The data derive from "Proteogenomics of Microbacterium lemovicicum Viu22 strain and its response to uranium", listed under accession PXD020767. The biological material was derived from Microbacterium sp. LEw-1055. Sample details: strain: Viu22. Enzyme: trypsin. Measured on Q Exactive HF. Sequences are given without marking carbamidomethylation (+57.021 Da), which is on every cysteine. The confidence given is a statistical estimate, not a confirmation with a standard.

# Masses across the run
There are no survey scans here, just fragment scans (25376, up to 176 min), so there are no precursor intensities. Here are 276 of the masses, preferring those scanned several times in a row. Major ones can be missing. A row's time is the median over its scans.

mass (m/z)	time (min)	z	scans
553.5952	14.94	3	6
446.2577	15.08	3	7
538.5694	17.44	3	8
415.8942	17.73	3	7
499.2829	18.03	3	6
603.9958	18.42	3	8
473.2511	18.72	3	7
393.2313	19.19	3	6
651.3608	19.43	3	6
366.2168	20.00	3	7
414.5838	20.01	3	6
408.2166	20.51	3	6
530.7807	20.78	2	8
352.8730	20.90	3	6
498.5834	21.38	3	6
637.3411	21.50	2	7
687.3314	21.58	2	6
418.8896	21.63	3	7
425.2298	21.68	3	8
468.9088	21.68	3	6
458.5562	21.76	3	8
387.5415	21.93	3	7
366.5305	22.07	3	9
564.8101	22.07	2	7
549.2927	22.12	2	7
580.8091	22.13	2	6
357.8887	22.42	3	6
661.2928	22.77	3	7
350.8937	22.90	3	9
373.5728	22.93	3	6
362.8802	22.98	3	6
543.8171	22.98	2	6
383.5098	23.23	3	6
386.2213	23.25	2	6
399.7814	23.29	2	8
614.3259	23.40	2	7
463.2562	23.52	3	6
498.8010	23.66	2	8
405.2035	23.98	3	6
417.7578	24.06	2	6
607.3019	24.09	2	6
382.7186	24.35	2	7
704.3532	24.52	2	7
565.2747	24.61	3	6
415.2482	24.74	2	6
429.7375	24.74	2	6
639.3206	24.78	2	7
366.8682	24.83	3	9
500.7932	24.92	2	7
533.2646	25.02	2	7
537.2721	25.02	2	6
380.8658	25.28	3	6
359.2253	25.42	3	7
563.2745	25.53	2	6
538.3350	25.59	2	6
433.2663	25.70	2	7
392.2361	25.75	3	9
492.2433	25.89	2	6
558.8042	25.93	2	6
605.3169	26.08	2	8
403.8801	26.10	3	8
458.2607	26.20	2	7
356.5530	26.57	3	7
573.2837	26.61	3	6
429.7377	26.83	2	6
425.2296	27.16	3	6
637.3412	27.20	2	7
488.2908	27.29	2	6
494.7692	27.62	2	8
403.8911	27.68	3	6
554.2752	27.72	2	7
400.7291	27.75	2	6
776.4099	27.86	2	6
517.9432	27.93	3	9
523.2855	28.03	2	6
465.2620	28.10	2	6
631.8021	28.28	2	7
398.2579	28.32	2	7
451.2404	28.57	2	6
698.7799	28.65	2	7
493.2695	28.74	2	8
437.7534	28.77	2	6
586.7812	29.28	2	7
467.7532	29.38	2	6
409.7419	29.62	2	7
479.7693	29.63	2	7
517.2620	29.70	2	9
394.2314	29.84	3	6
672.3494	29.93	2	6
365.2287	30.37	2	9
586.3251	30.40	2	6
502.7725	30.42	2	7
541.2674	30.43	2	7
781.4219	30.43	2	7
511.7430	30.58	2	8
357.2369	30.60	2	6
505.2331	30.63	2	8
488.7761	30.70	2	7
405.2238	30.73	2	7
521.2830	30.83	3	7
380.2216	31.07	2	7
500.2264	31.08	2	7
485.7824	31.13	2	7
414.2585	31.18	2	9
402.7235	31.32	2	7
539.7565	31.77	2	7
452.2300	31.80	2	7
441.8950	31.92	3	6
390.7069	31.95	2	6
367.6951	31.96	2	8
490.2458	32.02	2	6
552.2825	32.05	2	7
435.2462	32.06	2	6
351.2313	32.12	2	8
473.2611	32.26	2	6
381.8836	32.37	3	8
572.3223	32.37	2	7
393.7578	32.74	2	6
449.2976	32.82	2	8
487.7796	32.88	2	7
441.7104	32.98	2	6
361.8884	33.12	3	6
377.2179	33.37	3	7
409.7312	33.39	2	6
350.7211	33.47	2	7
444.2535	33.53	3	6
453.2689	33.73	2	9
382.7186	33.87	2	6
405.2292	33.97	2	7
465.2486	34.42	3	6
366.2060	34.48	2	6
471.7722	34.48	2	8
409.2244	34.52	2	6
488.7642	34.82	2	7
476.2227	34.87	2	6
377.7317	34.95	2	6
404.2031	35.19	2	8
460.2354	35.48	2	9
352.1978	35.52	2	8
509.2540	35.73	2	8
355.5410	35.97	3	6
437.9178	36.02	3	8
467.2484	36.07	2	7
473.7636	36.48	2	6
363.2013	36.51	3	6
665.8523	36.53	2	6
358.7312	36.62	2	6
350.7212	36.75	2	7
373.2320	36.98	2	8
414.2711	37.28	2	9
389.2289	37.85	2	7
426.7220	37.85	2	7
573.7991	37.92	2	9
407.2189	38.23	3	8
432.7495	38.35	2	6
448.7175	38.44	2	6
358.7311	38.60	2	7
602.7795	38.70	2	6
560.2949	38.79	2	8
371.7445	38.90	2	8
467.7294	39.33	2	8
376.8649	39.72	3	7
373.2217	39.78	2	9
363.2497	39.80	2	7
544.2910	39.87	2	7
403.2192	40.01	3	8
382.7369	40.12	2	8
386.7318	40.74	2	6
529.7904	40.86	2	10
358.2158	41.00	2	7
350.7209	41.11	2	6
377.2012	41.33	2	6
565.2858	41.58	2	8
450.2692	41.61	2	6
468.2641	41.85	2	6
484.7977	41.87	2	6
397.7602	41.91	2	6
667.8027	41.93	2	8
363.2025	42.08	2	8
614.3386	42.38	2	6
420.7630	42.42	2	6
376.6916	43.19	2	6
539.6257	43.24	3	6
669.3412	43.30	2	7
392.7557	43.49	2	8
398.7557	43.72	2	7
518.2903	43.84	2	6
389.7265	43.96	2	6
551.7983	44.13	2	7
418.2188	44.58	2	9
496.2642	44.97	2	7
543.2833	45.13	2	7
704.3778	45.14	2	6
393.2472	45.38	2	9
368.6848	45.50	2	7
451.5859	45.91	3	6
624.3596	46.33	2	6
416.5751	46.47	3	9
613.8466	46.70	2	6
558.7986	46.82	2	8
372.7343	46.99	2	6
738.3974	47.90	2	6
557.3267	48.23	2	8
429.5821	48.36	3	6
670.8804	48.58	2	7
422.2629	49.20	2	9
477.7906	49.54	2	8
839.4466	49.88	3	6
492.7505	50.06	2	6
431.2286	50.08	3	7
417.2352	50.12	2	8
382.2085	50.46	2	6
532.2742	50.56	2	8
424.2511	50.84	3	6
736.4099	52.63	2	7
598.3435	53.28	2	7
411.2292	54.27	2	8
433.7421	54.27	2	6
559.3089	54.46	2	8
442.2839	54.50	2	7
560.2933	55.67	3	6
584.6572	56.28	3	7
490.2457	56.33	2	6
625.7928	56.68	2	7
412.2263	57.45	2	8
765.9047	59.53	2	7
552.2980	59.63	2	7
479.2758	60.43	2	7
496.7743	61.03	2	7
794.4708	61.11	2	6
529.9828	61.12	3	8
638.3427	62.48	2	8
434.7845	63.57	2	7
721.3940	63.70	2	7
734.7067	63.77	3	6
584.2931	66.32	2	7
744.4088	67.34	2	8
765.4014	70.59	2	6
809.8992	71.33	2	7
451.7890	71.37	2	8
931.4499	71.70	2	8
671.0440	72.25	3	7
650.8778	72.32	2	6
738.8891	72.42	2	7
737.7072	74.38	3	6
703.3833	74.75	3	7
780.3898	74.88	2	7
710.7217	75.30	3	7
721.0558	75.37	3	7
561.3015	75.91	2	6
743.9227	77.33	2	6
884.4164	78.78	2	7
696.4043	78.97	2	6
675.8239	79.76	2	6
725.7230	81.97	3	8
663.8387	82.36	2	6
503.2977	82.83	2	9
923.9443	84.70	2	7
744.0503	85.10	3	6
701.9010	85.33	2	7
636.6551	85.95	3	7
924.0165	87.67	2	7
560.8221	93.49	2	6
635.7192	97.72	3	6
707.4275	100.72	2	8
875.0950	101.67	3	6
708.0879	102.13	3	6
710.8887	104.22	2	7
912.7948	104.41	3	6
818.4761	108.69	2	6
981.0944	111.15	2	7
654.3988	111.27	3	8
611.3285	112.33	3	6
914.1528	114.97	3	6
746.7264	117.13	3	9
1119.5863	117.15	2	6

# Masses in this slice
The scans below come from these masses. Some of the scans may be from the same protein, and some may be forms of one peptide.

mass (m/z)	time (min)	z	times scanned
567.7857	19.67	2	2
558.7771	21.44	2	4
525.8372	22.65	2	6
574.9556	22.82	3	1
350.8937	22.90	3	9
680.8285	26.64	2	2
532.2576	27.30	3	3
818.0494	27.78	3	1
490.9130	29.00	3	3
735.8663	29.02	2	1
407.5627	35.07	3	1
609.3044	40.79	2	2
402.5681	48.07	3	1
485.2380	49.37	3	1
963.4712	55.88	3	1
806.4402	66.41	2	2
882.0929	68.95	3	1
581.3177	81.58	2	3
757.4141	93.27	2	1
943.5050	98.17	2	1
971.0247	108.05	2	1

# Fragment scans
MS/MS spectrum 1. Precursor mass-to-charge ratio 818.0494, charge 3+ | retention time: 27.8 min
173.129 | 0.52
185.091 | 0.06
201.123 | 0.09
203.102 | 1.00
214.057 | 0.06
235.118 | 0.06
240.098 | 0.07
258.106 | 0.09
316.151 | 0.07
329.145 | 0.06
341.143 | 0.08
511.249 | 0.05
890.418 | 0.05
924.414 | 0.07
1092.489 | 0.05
Annotated peaks: 203.102 (y2) | 173.129 (a2) | 201.123 (b2) | 258.106 (int(DAA)) | 316.151 (b3) | 924.414 (y9) | 185.091 (y2-H2O) | 329.145 (y4-H2O) | 235.118 (int(PH)) | 511.249 (b6-H2O)
Shortlist:
#1 TVDAAAATSSTGAQQPAPHSQQGSPS 0.60

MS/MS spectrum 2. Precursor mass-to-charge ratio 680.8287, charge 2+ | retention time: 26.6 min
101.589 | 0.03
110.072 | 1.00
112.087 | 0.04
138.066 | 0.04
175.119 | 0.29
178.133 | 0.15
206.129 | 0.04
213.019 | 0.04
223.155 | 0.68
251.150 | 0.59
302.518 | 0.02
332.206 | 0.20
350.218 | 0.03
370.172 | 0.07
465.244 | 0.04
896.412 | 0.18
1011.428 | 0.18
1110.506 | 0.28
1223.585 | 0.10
Annotated peaks: 110.072 (imm. H) | 223.155 (a2) | 251.150 (b2) | 175.119 (y1) | 1110.506 (y10) | 332.206 (b3-H2O) | 896.412 (y8) | 1011.428 (y9) | 1223.585 (y11) | 370.172 (y3-NH3) | 465.244 (b4) | 112.087 (imm. R-NH3) | 350.218 (b3)
Shortlist:
#1 HLVDSGYTTPDR 0.90

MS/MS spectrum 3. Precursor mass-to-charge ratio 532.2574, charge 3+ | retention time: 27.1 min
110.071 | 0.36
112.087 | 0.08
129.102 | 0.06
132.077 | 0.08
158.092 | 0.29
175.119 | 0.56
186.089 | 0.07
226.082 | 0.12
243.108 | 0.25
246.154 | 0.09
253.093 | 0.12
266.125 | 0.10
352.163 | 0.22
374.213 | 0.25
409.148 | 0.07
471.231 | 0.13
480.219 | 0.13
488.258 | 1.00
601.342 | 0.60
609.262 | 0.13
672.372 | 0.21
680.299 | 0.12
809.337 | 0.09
Annotated peaks: 488.258 (y4) | 601.342 (y5) | 175.119 (y1) | 110.071 (imm. H) | 158.092 (y1-NH3) | 374.213 (y3) | 243.108 (int(NQ)) | 352.163 (b3) | 672.372 (y6) | 609.262 (b5) | 471.231 (y4-NH3) | 480.219 (b4) | 253.093 (int(DH)) | 680.299 (b6) | 266.125 (int(HQ)) | 809.337 (b7) | 246.154 (y2) | 112.087 (imm. R-NH3) | 186.089 (int(NA))
Shortlist:
#1 VDHQEAENALNQAR 0.99
Protein: YajQ family cyclic di-GMP-binding protein (NMQ05_14680, A0ACD4B4C5, Microbacterium maritypicum)

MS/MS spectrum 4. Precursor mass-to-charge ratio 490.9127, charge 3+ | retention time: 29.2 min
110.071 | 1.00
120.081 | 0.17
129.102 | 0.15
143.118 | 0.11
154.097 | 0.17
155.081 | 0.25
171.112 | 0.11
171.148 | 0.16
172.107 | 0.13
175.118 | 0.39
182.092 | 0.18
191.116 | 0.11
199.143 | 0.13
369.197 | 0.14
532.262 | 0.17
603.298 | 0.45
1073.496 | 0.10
Annotated peaks: 110.071 (imm. H) | 603.298 (y5) | 175.118 (y1) | 182.092 (b2-H2O) | 532.262 (y4) | 120.081 (imm. F) | 171.148 (int(VV-CO)) | 369.197 (y3) | 172.107 (a2) | 199.143 (int(VV)) | 143.118 (int(AV-CO)) | 171.112 (int(AV)) | 1073.496 (y9)
Shortlist:
#1 QAVVAFDHAYHGR 0.90
Protein: (S)-3-amino-2-methylpropionate transaminase (NS220_16820, A0A147ESW7, Microbacterium testaceum)

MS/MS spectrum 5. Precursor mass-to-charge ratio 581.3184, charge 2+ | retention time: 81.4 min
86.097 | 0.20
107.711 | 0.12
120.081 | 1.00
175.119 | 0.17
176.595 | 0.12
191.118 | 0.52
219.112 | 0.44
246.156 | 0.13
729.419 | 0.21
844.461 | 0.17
Annotated peaks: 120.081 (imm. F) | 191.118 (a2) | 219.112 (b2) | 729.419 (y7) | 86.097 (imm. L/I) | 844.461 (y8) | 175.119 (y1) | 246.156 (y2)
Shortlist:
#1 FAVDGLLAEAR 0.99

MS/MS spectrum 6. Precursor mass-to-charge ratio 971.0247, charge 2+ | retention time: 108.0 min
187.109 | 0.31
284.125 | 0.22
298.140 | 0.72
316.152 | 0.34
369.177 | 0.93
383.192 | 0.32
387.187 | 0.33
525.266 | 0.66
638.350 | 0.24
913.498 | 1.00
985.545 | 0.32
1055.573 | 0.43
Annotated peaks: 913.498 (y9) | 369.177 (b4-H2O) | 298.140 (b3-H2O) | 525.266 (int(PEGVAA)) | 1055.573 (y11) | 316.152 (b3) | 387.187 (b4) | 383.192 (int(PEGV)) | 187.109 (a2) | 284.125 (int(PEG))
Shortlist:
#1 DVTAICLLAAPEGVAAIEK 0.60

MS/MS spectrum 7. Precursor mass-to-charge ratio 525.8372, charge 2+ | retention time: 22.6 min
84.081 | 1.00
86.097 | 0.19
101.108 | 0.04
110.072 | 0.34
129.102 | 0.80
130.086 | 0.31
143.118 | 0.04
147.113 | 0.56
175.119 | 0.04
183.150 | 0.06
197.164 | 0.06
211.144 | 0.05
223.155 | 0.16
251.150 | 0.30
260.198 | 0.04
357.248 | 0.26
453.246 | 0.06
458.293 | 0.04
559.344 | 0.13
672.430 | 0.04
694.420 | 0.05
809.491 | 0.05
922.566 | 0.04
Annotated peaks: 84.081 (imm. K-NH3) | 129.102 (y1-H2O) | 147.113 (y1) | 110.072 (imm. H) | 130.086 (y1-NH3) | 251.150 (int(IH)) | 357.248 (y3) | 86.097 (imm. L/I) | 223.155 (int(IH-CO)) | 559.344 (y5) | 453.246 (int(HITT)) | 183.150 (int(PI-CO)) | 809.491 (y7) | 211.144 (int(PI)) | 694.420 (b6) | 922.566 (y8) | 101.108 (a1) | 260.198 (y2) | 672.430 (y6) | 458.293 (y4)
Shortlist:
#1 KIHITTPIK 0.99

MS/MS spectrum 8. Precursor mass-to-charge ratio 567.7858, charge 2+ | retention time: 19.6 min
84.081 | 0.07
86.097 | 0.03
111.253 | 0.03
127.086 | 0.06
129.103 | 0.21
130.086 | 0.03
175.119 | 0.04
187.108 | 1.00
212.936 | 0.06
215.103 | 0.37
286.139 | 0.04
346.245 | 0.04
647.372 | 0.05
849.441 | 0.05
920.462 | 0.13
Annotated peaks: 187.108 (a2) | 215.103 (b2) | 129.103 (y1-H2O) | 920.462 (y9) | 84.081 (imm. K-NH3) | 647.372 (y6) | 346.245 (y3) | 286.139 (b3) | 130.086 (y1-NH3)
Shortlist:
#1 DVASDVSDKAK 0.90

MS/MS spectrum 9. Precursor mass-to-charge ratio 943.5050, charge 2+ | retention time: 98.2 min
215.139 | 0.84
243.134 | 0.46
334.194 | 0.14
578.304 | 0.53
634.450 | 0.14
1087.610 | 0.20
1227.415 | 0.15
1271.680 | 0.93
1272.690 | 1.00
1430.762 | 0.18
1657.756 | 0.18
Annotated peaks: 1272.690 (y12 isotope) | 1271.680 (y12) | 215.139 (a2) | 578.304 (y5) | 243.134 (b2) | 1087.610 (y10)
Shortlist:
#1 EILTGTPSPLLADFNAAR 0.60

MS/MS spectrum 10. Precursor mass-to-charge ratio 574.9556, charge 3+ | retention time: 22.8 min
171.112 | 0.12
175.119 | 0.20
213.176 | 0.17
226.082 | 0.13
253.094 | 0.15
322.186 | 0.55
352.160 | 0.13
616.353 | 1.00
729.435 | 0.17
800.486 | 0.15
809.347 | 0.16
Relative to scan 3, the neutral mass is about 128.09 Da heavier. Recurring here: that scan's b3 and b7. Shifted by that mass: scan 3's y4 to 616.353 (y5 here), y5 to 729.435 (y6 here).
Annotated peaks: 616.353 (y5) | 729.435 (y6) | 809.347 (b7) | 800.486 (y7) | 253.094 (int(DH)) | 352.160 (b3)
Shortlist:
#1 VDHQEAENALNQARK 0.90
Protein: YajQ family cyclic di-GMP-binding protein (NMQ05_14680, A0ACD4B4C5, Microbacterium maritypicum)

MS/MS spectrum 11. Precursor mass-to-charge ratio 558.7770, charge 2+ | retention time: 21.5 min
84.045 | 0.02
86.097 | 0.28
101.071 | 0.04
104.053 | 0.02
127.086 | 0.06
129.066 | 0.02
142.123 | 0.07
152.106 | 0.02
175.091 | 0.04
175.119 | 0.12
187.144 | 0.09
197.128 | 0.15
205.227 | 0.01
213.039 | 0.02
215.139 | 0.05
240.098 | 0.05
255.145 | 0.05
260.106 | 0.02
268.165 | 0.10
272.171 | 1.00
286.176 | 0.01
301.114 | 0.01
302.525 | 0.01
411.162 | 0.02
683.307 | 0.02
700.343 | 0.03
Annotated peaks: 272.171 (y2) | 86.097 (imm. L/I) | 197.128 (b2-H2O) | 175.119 (y1) | 268.165 (b3-H2O) | 187.144 (a2) | 215.139 (b2) | 255.145 (y2-NH3) | 101.071 (imm. Q) | 700.343 (y6) | 104.053 (imm. M) | 260.106 (int(MQ)) | 683.307 (y6-NH3) | 84.045 (imm. Q-NH3) | 286.176 (b3) | 301.114 (int(QGD))
Shortlist:
#1 LTAMQQGDPR 0.99

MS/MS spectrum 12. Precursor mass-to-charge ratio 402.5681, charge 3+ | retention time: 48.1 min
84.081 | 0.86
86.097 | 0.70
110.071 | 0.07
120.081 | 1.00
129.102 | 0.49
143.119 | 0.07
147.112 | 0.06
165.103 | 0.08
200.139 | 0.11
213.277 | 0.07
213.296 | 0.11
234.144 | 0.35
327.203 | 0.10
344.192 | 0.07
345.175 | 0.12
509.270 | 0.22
Annotated peaks: 120.081 (imm. F) | 84.081 (imm. K-NH3) | 86.097 (imm. L/I) | 129.102 (y1-H2O) | 234.144 (y2) | 509.270 (y4) | 345.175 (y3-NH3) | 200.139 (b2) | 344.192 (y3-H2O) | 147.112 (y1)
Shortlist:
#1 AKAVLDVFQSK 0.90
Protein: YajQ family cyclic di-GMP-binding protein (NMQ05_14680, A0ACD4B4C5, Microbacterium maritypicum)

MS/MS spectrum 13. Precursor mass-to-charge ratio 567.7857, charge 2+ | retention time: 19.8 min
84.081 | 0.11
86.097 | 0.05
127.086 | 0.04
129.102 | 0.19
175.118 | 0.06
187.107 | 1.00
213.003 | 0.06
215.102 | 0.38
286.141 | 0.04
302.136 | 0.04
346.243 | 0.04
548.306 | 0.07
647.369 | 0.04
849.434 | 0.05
The same precursor as scan 8 and at about the same time. Shared peaks include that scan's b2, b3, y3 and y6.
Annotated peaks: 187.107 (a2) | 215.102 (b2) | 129.102 (y1-H2O) | 84.081 (imm. K-NH3) | 548.306 (y5) | 849.434 (y8) | 346.243 (y3) | 286.141 (b3) | 302.136 (int(SDV)) | 647.369 (y6)
Shortlist:
#1 DVASDVSDKAK 0.99

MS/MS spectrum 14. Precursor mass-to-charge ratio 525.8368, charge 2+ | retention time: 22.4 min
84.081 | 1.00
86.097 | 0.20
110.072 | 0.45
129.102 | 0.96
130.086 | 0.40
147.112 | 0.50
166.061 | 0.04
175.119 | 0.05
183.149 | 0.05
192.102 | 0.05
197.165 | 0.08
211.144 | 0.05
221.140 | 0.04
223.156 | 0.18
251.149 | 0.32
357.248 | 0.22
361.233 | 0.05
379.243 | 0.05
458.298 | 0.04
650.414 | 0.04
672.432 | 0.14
The same precursor as scan 7 and at about the same time. Shared peaks include that scan's y1, y3, y4 and y6.
Annotated peaks: 84.081 (imm. K-NH3) | 129.102 (y1-H2O) | 147.112 (y1) | 110.072 (imm. H) | 130.086 (y1-NH3) | 251.149 (int(IH)) | 357.248 (y3) | 86.097 (imm. L/I) | 223.156 (int(IH-CO)) | 672.432 (y6) | 211.144 (int(PI)) | 361.233 (b3-H2O) | 183.149 (int(PI-CO)) | 379.243 (b3) | 221.140 (y4-NH3++) | 458.298 (y4)
Shortlist:
#1 KIHITTPIK 0.99

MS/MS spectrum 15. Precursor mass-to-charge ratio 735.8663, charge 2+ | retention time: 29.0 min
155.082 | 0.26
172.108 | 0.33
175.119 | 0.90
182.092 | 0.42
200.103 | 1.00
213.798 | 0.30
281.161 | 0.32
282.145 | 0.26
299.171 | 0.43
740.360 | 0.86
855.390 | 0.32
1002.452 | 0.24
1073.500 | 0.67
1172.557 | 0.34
Annotated peaks: 200.103 (b2) | 175.119 (y1) | 740.360 (y6) | 1073.500 (y9) | 299.171 (b3) | 182.092 (b2-H2O) | 1172.557 (y10) | 172.108 (a2) | 855.390 (y7) | 281.161 (b3-H2O) | 282.145 (b3-NH3) | 1002.452 (y8)
Shortlist:
#1 QAVVAFDHAYHGR 0.99
Protein: (S)-3-amino-2-methylpropionate transaminase (NS220_16820, A0A147ESW7, Microbacterium testaceum)

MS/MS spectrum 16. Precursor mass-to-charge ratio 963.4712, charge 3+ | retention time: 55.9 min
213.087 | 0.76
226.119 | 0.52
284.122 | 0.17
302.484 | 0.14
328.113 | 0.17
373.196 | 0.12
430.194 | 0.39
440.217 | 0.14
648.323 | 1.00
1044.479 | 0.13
Annotated peaks: 648.323 (b6) | 213.087 (int(DP)) | 226.119 (int(PQ)) | 430.194 (y5) | 328.113 (int(DPD)) | 284.122 (int(PDA)) | 440.217 (int(PQVD)) | 1044.479 (b10) | 373.196 (b7++)
Shortlist:
#1 AARPHDPSPDHEAVGIGVVGGPQVDPDAGA 0.60

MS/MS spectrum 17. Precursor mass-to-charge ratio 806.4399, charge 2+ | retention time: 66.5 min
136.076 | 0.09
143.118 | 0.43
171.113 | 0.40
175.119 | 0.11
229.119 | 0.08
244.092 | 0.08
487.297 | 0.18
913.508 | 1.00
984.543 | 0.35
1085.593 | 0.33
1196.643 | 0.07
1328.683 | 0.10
Annotated peaks: 913.508 (y8) | 143.118 (a2) | 171.113 (b2) | 984.543 (y9) | 1085.593 (y10) | 487.297 (y4) | 175.119 (y1) | 1328.683 (y12) | 244.092 (int(DQ)) | 229.119 (int(ID))
Shortlist:
#1 AVIDQTAPTLDVVNR 0.99

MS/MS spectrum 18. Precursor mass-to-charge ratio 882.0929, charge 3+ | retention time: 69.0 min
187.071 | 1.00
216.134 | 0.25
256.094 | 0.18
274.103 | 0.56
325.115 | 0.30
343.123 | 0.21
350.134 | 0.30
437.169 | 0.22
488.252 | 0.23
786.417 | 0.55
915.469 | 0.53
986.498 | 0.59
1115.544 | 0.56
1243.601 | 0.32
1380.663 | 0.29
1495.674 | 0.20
Annotated peaks: 187.071 (b2) | 986.498 (y9) | 1115.544 (y10) | 274.103 (b3) | 786.417 (y7) | 915.469 (y8) | 1243.601 (y11) | 350.134 (int(SFD)) | 1380.663 (y12) | 216.134 (int(SK)) | 488.252 (y4) | 437.169 (int(DSSF)) | 343.123 (b4-H2O) | 1495.674 (y13) | 256.094 (b3-H2O)
Shortlist:
#1 ADSSFDIVSKVDHQEAENALNQAR 0.90
Protein: YajQ family cyclic di-GMP-binding protein (NMQ05_14680, A0ACD4B4C5, Microbacterium maritypicum)

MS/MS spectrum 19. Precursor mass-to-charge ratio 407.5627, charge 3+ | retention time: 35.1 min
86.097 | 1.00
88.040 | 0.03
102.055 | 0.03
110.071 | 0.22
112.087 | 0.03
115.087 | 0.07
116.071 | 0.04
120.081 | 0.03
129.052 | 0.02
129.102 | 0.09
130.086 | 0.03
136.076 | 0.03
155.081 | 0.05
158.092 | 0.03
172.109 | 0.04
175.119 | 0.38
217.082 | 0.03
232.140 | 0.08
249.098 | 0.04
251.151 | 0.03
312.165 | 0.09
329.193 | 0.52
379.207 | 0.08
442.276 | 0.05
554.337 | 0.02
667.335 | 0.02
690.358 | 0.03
Annotated peaks: 86.097 (imm. L/I) | 329.193 (y3) | 175.119 (y1) | 110.071 (imm. H) | 312.165 (y3-NH3) | 232.140 (y2) | 379.207 (b3) | 442.276 (y4) | 155.081 (int(PG)) | 158.092 (y1-NH3) | 112.087 (imm. R-NH3) | 251.151 (int(HI)) | 217.082 (int(DT)) | 690.358 (b6-H2O) | 88.040 (imm. D)
Shortlist:
#1 IQHIDTALPGR 0.99
Protein: Glutamate synthase large subunit (DC432_09105, A0A2T7WGD4, Microbacterium testaceum)

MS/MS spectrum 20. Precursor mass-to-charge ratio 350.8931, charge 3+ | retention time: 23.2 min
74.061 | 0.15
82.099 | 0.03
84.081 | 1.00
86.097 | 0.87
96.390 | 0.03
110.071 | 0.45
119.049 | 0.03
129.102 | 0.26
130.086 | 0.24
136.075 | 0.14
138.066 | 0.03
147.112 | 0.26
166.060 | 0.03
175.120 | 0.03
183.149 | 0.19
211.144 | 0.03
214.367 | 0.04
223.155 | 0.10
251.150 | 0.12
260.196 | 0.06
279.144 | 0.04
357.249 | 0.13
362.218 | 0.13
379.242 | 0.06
The same neutral mass as scan 14, at another charge. The peaks in common include that scan's b3, y1 and y3.
Annotated peaks: 84.081 (imm. K-NH3) | 86.097 (imm. L/I) | 110.071 (imm. H) | 147.112 (y1) | 129.102 (y1-H2O) | 130.086 (y1-NH3) | 183.149 (int(PI-CO)) | 74.061 (y1++) | 362.218 (b3-NH3) | 357.249 (y3) | 251.150 (int(IH)) | 223.155 (int(IH-CO)) | 379.242 (b3) | 260.196 (y2) | 211.144 (int(PI))
Shortlist:
#1 KIHITTPIK 0.95

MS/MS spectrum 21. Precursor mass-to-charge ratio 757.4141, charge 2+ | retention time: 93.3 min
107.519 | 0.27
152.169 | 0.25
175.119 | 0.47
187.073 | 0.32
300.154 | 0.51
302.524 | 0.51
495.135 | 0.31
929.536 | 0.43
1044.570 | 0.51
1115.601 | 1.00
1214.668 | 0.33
Annotated peaks: 1115.601 (y11) | 1044.570 (y10) | 300.154 (b3) | 175.119 (y1) | 929.536 (y9) | 1214.668 (y12) | 187.073 (b2)
Shortlist:
#1 ADIVADGDLVVASLR 0.90

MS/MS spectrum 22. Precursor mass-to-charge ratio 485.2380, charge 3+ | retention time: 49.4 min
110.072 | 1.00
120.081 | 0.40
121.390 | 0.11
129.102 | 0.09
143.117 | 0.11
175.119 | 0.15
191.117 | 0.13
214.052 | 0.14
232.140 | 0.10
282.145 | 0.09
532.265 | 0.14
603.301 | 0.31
Compared with scan 4, this peptide measures about 17.02 Da lighter. Recurring here: scan 4's y1, y4 and y5.
Annotated peaks: 110.072 (imm. H) | 120.081 (imm. F) | 603.301 (y5) | 175.119 (y1) | 532.265 (y4) | 232.140 (y2) | 282.145 (b3)
Shortlist:
#1 [Gln->pyro-Glu]-QAVVAFDHAYHGR 0.90
Protein: (S)-3-amino-2-methylpropionate transaminase (NS220_16820, A0A147ESW7, Microbacterium testaceum)

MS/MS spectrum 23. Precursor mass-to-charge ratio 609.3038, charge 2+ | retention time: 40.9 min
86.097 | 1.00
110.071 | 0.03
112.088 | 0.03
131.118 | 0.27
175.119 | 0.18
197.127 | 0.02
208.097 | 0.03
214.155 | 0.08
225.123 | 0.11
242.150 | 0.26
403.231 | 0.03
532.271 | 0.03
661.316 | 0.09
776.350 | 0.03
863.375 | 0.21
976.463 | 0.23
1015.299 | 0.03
Annotated peaks: 86.097 (imm. L/I) | 242.150 (b2) | 976.463 (y8) | 863.375 (y7) | 175.119 (y1) | 225.123 (b2-NH3) | 661.316 (y5) | 214.155 (a2) | 776.350 (y6) | 403.231 (y3) | 532.271 (y4) | 112.088 (imm. R-NH3)
Shortlist:
#1 IQLSDEEVER 0.99

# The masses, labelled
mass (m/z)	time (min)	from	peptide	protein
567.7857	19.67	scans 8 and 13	DVASDVSDKAK	-
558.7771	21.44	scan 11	LTAMQQGDPR	-
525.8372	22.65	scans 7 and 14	KIHITTPIK	-
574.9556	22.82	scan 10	VDHQEAENALNQARK	YajQ family cyclic di-GMP-binding protein (A0ACD4B4C5)
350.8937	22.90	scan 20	KIHITTPIK	-
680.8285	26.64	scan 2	HLVDSGYTTPDR	-
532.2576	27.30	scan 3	VDHQEAENALNQAR	YajQ family cyclic di-GMP-binding protein (A0ACD4B4C5)
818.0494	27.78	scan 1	TVDAAAATSSTGAQQPAPHSQQGSPS (uncertain)	-
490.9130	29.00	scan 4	QAVVAFDHAYHGR	(S)-3-amino-2-methylpropionate transaminase (A0A147ESW7)
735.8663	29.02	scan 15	QAVVAFDHAYHGR	(S)-3-amino-2-methylpropionate transaminase (A0A147ESW7)
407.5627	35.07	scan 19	IQHIDTALPGR	Glutamate synthase large subunit (A0A2T7WGD4)
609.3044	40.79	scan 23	IQLSDEEVER	-
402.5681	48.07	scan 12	AKAVLDVFQSK	YajQ family cyclic di-GMP-binding protein (A0ACD4B4C5)
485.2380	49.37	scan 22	[Gln->pyro-Glu]-QAVVAFDHAYHGR	(S)-3-amino-2-methylpropionate transaminase (A0A147ESW7)
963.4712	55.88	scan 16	AARPHDPSPDHEAVGIGVVGGPQVDPDAGA (uncertain)	-
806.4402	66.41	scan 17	AVIDQTAPTLDVVNR	-
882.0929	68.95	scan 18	ADSSFDIVSKVDHQEAENALNQAR	YajQ family cyclic di-GMP-binding protein (A0ACD4B4C5)
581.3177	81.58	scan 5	FAVDGLLAEAR	-
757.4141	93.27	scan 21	ADIVADGDLVVASLR	-
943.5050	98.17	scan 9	EILTGTPSPLLADFNAAR (uncertain)	-
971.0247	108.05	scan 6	DVTAICLLAAPEGVAAIEK (uncertain)	-

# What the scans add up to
- Scans 3, 10, 12 and 18: 4 peptides of YajQ family cyclic di-GMP-binding protein (NMQ05_14680, A0ACD4B4C5, Microbacterium maritypicum). These scans cover residues 2-26 and 58-68 of its 162 residues.